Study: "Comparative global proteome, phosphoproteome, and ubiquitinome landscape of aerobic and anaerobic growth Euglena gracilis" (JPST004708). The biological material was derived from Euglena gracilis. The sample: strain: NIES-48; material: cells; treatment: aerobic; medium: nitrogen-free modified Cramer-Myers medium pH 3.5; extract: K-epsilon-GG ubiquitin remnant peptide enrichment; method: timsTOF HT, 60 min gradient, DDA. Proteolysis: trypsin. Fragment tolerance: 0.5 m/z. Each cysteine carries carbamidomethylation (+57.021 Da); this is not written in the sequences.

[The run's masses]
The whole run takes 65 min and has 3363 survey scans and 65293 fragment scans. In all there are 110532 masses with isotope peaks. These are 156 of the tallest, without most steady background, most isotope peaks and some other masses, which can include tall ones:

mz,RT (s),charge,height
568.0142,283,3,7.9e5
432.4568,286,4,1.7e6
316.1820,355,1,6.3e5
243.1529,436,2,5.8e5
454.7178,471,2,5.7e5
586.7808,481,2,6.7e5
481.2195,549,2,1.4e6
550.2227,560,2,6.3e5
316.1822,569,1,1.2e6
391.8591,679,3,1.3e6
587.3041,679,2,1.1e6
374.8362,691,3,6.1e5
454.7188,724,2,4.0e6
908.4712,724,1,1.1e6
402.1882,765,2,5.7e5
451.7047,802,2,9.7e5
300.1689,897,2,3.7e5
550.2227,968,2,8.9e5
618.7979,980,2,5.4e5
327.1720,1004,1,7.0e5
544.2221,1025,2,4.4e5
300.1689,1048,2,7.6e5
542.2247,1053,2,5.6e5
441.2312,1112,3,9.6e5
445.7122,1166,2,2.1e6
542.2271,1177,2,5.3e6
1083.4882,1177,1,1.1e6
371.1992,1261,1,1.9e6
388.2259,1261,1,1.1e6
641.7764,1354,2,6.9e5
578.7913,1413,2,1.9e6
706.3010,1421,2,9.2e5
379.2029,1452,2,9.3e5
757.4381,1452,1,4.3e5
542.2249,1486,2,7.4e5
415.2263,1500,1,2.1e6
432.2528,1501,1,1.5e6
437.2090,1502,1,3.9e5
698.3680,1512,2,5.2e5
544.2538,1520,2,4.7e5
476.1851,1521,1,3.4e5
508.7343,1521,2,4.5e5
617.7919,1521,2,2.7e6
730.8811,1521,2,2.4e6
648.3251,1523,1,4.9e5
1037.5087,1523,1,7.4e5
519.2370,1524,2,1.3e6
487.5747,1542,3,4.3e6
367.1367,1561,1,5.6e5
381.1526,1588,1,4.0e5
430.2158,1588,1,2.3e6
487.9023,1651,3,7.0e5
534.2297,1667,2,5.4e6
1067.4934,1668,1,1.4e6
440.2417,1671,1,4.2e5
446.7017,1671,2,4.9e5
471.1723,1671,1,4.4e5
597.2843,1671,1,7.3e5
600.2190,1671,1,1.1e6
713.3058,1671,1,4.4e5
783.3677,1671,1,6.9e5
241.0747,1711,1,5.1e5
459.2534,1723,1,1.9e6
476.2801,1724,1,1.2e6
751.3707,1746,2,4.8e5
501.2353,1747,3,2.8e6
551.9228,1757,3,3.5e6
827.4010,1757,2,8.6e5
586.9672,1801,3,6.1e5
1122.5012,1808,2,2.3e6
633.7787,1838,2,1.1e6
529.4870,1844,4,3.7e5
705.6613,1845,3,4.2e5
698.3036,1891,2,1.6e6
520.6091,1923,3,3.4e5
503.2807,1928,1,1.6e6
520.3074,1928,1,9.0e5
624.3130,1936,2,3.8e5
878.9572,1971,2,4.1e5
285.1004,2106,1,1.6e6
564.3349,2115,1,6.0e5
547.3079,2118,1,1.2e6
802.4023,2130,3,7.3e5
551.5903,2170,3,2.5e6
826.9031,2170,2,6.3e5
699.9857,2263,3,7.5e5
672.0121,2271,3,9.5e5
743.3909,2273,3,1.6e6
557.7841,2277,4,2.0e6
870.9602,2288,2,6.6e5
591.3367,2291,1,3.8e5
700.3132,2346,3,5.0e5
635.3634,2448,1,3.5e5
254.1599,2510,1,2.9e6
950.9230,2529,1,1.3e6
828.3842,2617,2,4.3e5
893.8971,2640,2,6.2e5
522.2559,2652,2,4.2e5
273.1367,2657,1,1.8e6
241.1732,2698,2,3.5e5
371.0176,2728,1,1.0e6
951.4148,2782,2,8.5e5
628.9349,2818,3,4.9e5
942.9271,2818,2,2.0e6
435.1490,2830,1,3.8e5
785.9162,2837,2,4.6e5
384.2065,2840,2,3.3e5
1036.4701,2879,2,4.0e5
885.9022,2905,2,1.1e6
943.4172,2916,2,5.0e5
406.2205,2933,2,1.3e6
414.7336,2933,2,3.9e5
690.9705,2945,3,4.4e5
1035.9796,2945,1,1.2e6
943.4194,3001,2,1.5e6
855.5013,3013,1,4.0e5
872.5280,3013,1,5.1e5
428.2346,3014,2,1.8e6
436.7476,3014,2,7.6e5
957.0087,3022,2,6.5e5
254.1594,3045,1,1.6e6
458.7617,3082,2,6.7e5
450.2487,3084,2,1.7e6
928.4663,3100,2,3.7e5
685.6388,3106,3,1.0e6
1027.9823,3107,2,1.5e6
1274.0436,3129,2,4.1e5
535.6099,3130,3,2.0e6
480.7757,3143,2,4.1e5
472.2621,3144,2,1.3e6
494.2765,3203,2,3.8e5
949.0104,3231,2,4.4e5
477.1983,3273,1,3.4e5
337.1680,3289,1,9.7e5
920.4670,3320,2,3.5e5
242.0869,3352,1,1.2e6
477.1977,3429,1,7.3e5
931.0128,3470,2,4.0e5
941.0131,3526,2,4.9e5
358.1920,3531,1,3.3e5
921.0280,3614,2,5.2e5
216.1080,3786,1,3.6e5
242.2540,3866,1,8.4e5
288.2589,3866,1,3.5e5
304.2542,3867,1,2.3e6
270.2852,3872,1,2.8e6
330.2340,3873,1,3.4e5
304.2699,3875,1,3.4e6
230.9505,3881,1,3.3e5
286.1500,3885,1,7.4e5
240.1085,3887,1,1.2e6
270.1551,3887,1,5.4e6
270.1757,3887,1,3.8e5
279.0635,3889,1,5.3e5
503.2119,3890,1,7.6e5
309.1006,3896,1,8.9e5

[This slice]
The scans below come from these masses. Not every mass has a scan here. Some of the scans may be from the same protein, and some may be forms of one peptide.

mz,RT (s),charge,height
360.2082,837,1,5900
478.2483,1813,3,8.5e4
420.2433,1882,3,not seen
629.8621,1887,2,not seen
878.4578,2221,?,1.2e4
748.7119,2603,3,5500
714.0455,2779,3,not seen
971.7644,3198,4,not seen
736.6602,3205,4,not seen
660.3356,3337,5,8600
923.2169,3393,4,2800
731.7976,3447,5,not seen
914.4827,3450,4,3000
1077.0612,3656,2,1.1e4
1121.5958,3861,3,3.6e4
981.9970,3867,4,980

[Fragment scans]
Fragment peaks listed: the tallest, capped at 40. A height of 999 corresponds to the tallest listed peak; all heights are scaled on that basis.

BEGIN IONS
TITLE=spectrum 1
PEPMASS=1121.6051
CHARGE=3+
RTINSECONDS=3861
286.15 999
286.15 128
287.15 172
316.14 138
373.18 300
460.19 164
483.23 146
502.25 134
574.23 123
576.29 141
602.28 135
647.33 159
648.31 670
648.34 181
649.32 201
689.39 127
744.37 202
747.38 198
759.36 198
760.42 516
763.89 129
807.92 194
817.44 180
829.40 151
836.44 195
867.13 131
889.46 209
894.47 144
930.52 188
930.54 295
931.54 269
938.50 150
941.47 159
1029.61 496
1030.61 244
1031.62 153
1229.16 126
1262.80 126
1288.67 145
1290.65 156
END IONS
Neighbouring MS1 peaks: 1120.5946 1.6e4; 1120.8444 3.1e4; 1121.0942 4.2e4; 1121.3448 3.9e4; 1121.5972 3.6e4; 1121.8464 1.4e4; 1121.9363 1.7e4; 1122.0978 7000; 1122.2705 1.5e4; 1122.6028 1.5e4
First choice: LAMIAFLGLVSQANTTGVSPFQNLAAVFGASPVA
Chance of being right: 0.90
Source protein: Chloroplast light-harvesting complex I protein (Lhca10, A8HPE4, Euglena gracilis)
Peak labels: y3 = 286.15, b3 = 316.14, y4 = 373.18, y6-H2O or b5-NH3 = 483.23, b6 = 647.33, y7 = 648.31, y8 = 747.38, b7 = 760.42, b8 = 817.44, y10 = 889.46, b18^2+ = 894.47, b9 = 930.54, b19^2+ = 938.50, b10 = 1029.61, b10 isotope = 1030.61

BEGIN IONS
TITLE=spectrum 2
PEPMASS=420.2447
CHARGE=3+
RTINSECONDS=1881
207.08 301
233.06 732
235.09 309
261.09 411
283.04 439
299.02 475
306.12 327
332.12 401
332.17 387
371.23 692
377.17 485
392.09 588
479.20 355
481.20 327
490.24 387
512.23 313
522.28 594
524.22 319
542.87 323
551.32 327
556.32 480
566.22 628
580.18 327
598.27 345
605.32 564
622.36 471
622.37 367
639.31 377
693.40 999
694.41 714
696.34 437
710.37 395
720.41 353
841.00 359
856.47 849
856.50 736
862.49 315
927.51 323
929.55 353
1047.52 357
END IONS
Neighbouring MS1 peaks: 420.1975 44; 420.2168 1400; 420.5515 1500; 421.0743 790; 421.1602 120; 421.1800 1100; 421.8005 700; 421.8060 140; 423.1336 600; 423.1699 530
First choice: FIAAYAAYLKK
Chance of being right: 0.99
Source protein: 40S small subunit ribosomal protein eS19 (A0A7L5NZT1, Euglena gracilis)
Peak labels: a2 = 233.06, b2 = 261.09, b3 = 332.12, y4 = 551.32, y10^2+ = 556.32, b5 = 566.22, y5 = 622.36, y6 = 693.40, y7 = 856.47, y8 = 927.51

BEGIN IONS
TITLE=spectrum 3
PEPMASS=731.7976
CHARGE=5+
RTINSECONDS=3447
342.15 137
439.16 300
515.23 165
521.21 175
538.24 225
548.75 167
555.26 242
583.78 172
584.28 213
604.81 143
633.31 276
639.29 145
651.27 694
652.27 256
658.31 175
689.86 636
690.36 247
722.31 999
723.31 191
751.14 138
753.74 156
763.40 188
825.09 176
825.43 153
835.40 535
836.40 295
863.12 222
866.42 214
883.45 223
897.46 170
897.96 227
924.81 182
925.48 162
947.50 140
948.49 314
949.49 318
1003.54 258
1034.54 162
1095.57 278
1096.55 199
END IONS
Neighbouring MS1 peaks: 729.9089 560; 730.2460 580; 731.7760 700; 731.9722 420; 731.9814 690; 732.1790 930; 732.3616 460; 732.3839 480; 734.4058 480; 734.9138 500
First choice: GGLNNVTGGLWLTDVAHHHLALAVLFILAGHM[+15.9949]YK
Chance of being right: 0.90
Source protein: Photosystem I P700 chlorophyll a apoprotein A1 (psaA, P19430, Euglena gracilis)
Peak labels: b4 = 342.15, y3-H2O or b5-NH3 = 439.16, b6-NH3 = 538.24, b6 = 555.26, y10^2+ = 604.81, y5-H2O = 633.31, b7-NH3 = 639.29, y5 = 651.27, y5 isotope = 652.27, y12^2+ = 689.86, y6 = 722.31, y6 isotope = 723.31, y22^3+ = 825.43, y7 = 835.40, y7 isotope = 836.40, y23^3+ = 863.12, b10-NH3 = 866.42, b10 = 883.45, y8 = 948.49, y28^3+ = 1034.54, y9 = 1095.57, y9 isotope = 1096.55

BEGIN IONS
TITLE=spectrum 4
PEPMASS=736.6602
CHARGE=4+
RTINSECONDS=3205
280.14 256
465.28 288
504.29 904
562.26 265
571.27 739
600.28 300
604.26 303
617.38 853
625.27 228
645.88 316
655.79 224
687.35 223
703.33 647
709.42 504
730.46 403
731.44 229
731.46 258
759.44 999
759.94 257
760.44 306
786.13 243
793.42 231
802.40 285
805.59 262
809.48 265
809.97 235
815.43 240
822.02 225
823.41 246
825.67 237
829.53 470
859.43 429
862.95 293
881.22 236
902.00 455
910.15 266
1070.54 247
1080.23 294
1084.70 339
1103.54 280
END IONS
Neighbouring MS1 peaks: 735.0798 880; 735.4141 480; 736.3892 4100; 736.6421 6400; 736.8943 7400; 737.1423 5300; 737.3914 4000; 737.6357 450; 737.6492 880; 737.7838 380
First choice: VVGFHYVGPNAGEVTQGFALAVILGATKK
Chance of being right: 0.99
Source protein: thioredoxin-disulfide reductase (NADPH) (ntr2, W8VZ54, Euglena gracilis)
Peak labels: y5 = 504.29, b11^2+ = 571.27, b12^2+ or y6-NH3 = 600.28, y6 = 617.38, b6 = 703.33, y14^2+ = 709.42, y7 = 730.46, y7 isotope = 731.44, y15^2+ = 759.44, b7 = 802.40, y16^2+ = 809.48, y8 = 829.53, b8 = 859.43, y18^2+ = 902.00, b10 = 1070.54, y11 = 1084.70

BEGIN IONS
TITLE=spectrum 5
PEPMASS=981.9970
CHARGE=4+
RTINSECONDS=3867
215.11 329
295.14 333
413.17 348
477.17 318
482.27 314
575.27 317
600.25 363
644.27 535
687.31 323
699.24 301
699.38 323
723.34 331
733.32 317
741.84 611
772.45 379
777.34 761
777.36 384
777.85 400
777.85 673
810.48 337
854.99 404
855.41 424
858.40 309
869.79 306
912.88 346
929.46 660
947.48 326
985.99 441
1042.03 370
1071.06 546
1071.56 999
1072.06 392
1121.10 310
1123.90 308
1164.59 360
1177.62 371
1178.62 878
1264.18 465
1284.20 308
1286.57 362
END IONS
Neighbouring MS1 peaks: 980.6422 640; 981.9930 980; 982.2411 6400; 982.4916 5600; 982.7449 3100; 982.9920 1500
First choice: SCGITSEFQLYITALTGLIFSAVLFFAGWFHYHK
Chance of being right: 0.90
Source protein: Photosystem I P700 chlorophyll a apoprotein A1 (psaA, P19430, Euglena gracilis)
Peak labels: y17^2+ = 1042.03, y18^2+ = 1071.06, y19^2+ = 1121.10, y20^2+ = 1177.62, b11 = 1286.57

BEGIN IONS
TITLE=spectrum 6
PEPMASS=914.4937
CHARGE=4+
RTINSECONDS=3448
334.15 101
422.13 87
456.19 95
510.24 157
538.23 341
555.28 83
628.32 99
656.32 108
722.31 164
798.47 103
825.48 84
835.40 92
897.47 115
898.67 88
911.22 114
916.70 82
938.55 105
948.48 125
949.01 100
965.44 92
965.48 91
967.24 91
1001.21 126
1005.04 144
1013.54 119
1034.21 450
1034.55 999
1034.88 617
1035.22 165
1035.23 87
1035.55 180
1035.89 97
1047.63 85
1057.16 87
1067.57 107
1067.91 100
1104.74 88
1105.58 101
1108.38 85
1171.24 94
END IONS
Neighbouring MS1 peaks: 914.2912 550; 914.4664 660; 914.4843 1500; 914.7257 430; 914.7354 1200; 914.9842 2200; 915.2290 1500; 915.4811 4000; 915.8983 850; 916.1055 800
Same neutral mass as scan 3, at another charge and at about the same time. Shared peaks include that scan's b6, y6, y7, y8, y22^3+ and y28^3+.
First choice: GGLNNVTGGLWLTDVAHHHLALAVLFILAGHM[+15.9949]YK
Chance of being right: 0.60
Source protein: Photosystem I P700 chlorophyll a apoprotein A1 (psaA, P19430, Euglena gracilis), if the peptide is right
Peak labels: b5 = 456.19, b6-NH3 = 538.23, b6 = 555.28, a7 = 628.32, b7 = 656.32, y6 = 722.31, y22^3+ = 825.48, y7 = 835.40, y8 = 948.48, y28^3+ = 1034.55, y30^3+ = 1105.58

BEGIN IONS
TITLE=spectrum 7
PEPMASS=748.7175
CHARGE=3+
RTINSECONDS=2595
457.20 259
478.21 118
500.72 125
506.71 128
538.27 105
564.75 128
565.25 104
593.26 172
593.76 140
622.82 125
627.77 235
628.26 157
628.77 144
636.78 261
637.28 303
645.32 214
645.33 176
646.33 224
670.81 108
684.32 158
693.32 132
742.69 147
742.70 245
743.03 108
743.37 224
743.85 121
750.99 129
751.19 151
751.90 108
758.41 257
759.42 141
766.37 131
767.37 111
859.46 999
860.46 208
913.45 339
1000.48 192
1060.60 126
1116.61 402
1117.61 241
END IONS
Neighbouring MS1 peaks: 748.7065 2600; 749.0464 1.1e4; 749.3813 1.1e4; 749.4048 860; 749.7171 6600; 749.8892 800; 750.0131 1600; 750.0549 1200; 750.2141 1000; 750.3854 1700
First choice: VSHITGGNFSQGSLTINGWLR
Chance of being right: 0.99
Source protein: Photosystem I P700 chlorophyll a apoprotein A1 (psaA, P19430, Euglena gracilis)
Peak labels: y3-NH3 or b9^2+ = 457.20, b10^2+ = 500.72, b5 = 538.27, b11^2+ = 564.75, b12^2+ = 593.26, y11^2+ = 622.82, b13-H2O^2+ = 627.77, b13^2+ = 637.28, y5 = 645.32, b14-H2O^2+ = 684.32, b14^2+ = 693.32, prec-H2O^3+ = 742.70, y6 = 758.41, y6 isotope = 759.42, b8 = 766.37, y7 = 859.46, y7 isotope = 860.46, b9 = 913.45, b10 = 1000.48, y10 = 1116.61, y10 isotope = 1117.61

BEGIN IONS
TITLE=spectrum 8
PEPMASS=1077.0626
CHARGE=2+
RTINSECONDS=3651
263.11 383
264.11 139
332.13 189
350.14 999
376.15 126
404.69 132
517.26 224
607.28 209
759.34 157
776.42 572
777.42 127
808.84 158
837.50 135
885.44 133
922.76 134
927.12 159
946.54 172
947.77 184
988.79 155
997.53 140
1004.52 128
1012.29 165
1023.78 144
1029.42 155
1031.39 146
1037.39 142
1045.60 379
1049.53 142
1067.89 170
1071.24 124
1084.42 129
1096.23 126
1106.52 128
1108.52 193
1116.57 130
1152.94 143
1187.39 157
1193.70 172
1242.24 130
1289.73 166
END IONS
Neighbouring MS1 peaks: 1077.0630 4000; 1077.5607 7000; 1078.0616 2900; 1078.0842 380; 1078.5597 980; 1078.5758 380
First choice: LAM[+15.9949]IAFLGLVSQANTTGVSPF
Chance of being right: 0.90
Source protein: Chloroplast light-harvesting complex I protein (Lhca10, A8HPE4, Euglena gracilis)
Peak labels: y2 = 263.11, b3 = 332.13, y3 = 350.14, y6 = 607.28, b7-NH3 = 759.34, b7 = 776.42, b7 isotope = 777.42, b9 = 946.54, b10 = 1045.60, prec-H2O^2+ = 1067.89, y11 = 1108.52

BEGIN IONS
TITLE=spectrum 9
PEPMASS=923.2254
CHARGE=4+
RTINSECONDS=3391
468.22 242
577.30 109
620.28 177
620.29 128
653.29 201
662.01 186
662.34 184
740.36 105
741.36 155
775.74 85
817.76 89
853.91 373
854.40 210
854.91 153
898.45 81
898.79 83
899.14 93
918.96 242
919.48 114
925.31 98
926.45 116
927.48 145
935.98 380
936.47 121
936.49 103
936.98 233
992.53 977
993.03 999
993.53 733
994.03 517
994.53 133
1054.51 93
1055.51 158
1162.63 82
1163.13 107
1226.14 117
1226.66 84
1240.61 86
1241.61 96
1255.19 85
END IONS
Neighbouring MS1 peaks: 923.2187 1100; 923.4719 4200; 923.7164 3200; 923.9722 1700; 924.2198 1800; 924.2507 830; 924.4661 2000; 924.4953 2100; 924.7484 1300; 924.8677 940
First choice: SSEVFHSRLAMLGVVGSLIPELQGQGAWYTLSEK
Chance of being right: 0.90
Source protein: Chloroplast light-harvesting complex I protein (Lhca10, A8HPE4, Euglena gracilis)
Peak labels: y5 = 577.30, y11^2+ = 620.28, b19^3+ = 662.34, y6 = 740.36, y15^2+ = 853.91, b26^3+ = 898.79, prec-H2O^4+ = 918.96, y7 = 926.45, b18^2+ = 935.98, b19^2+ = 993.03, y9 = 1054.51, b22^2+ = 1162.63, b23^2+ = 1226.14

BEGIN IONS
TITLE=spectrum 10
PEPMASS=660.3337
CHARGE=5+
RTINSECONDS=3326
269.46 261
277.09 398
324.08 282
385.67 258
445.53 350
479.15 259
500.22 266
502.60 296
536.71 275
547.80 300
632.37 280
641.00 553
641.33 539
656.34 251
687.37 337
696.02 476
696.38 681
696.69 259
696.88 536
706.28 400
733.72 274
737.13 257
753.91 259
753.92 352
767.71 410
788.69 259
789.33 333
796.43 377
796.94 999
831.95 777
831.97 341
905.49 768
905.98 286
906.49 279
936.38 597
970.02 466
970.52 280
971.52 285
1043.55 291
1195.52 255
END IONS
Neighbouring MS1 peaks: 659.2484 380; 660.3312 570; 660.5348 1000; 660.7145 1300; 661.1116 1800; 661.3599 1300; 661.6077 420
First choice: YGEENIETYLFEFASLELGAAHRSKVPAR
Chance of being right: 0.90
Source protein: thioredoxin-disulfide reductase (NADPH) (ntr2, W8VZ54, Euglena gracilis)
Peak labels: b4 = 479.15, y14^3+ = 502.60, y12^2+ = 632.37, y13^2+ = 696.69, b6 = 706.28, y20^3+ = 733.72, y15^2+ = 796.94, y16^2+ = 831.95, y17^2+ = 905.49, b8 = 936.38, y18^2+ = 970.02, y19^2+ = 1043.55, b10-NH3 = 1195.52

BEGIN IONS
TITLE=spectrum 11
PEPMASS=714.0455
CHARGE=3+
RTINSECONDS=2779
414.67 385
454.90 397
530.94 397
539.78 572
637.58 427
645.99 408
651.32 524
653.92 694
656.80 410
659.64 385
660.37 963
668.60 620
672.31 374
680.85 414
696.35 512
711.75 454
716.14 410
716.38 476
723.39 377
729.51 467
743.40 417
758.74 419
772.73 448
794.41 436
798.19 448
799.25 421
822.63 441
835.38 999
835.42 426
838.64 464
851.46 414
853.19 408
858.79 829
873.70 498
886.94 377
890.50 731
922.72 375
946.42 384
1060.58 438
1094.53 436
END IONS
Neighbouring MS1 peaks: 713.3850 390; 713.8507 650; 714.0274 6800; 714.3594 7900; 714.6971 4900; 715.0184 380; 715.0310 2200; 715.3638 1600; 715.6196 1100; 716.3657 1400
First choice: no reliable match

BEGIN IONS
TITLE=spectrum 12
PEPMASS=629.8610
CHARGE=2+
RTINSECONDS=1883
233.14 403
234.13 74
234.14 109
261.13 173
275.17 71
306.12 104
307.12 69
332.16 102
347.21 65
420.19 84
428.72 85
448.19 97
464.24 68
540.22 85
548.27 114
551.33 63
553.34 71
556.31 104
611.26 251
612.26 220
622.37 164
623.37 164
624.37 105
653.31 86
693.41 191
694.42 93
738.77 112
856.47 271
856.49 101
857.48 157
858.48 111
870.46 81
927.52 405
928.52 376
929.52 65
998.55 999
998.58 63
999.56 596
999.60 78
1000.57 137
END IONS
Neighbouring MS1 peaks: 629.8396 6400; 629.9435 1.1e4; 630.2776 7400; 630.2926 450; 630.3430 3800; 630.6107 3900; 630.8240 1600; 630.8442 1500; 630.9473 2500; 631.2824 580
The same neutral mass as scan 2, at another charge and at about the same time. Shared peaks include that scan's b2, b3, y4, y5, y6, y7, y8 and y10^2+.
First choice: FIAAYAAYLKK
Chance of being right: 0.99
Source protein: 40S small subunit ribosomal protein eS19 (A0A7L5NZT1, Euglena gracilis)
Peak labels: a2 = 233.14, b2 = 261.13, y2 = 275.17, b3 = 332.16, y6^2+ = 347.21, y7^2+ = 428.72, y8^2+ = 464.24, b5-H2O = 548.27, y4 = 551.33, y10^2+ = 556.31, y5 = 622.37, y6 = 693.41, y6 isotope = 694.42, y7 = 856.47, y8 = 927.52, y9 = 998.55

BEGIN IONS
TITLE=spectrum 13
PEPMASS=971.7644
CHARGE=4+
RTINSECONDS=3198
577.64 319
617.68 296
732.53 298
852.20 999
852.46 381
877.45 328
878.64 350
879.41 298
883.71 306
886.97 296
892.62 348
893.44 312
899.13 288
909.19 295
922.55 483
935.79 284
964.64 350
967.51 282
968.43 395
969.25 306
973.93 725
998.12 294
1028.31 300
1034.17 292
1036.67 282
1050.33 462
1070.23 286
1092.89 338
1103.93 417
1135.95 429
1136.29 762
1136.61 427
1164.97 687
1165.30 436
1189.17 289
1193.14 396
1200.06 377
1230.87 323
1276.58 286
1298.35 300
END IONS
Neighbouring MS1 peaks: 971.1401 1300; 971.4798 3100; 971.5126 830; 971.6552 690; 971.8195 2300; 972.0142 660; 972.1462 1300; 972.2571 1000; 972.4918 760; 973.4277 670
First choice: VCLKPEGERVVGFHYVGPNAGEVTQGFALAVILGATK
Chance of being right: 0.45
Source protein: thioredoxin-disulfide reductase (NADPH) (ntr2, W8VZ54, Euglena gracilis), if the peptide is right
Peak labels: b25^3+ = 909.19, b16^2+ = 935.79, b17^2+ = 964.64, prec-H2O^4+ = 967.51, y30^3+ = 1034.17, b19^2+ = 1070.23, y11 = 1103.93

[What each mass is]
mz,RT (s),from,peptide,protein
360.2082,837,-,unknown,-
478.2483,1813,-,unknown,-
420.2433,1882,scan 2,FIAAYAAYLKK,40S small subunit ribosomal protein eS19 (A0A7L5NZT1)
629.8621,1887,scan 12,FIAAYAAYLKK,40S small subunit ribosomal protein eS19 (A0A7L5NZT1)
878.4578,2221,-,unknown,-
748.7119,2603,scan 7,VSHITGGNFSQGSLTINGWLR,psaA
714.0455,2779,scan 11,unknown,-
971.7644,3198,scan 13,VCLKPEGERVVGFHYVGPNAGEVTQGFALAVILGATK (only a guess),"ntr2, if the peptide is right"
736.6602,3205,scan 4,VVGFHYVGPNAGEVTQGFALAVILGATKK,ntr2
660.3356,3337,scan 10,YGEENIETYLFEFASLELGAAHRSKVPAR,ntr2
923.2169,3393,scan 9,SSEVFHSRLAMLGVVGSLIPELQGQGAWYTLSEK,Lhca10
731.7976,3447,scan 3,GGLNNVTGGLWLTDVAHHHLALAVLFILAGHM[+15.9949]YK,psaA
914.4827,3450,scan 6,GGLNNVTGGLWLTDVAHHHLALAVLFILAGHM[+15.9949]YK (uncertain),"psaA, if the peptide is right"
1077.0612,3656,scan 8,LAM[+15.9949]IAFLGLVSQANTTGVSPF,Lhca10
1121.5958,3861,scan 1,LAMIAFLGLVSQANTTGVSPFQNLAAVFGASPVA,Lhca10
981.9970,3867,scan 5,SCGITSEFQLYITALTGLIFSAVLFFAGWFHYHK,psaA

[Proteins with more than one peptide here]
- Scans 1, 8 and 9: 3 peptides of Chloroplast light-harvesting complex I protein (Lhca10, A8HPE4, Euglena gracilis). These scans cover residues 28-61 and 110-143 of its 786 residues.
- Scans 3, 5 and 7: 3 peptides of Photosystem I P700 chlorophyll a apoprotein A1 (psaA, P19430, Euglena gracilis). These scans cover residues 150-183, 280-313 and 627-647 of its 751 residues. Scan 6 may belong here too.
- Scans 4 and 10: 2 peptides of thioredoxin-disulfide reductase (NADPH) (ntr2, W8VZ54, Euglena gracilis). These scans cover residues 376-404 and 431-459 of its 500 residues. Scan 13 may belong here too.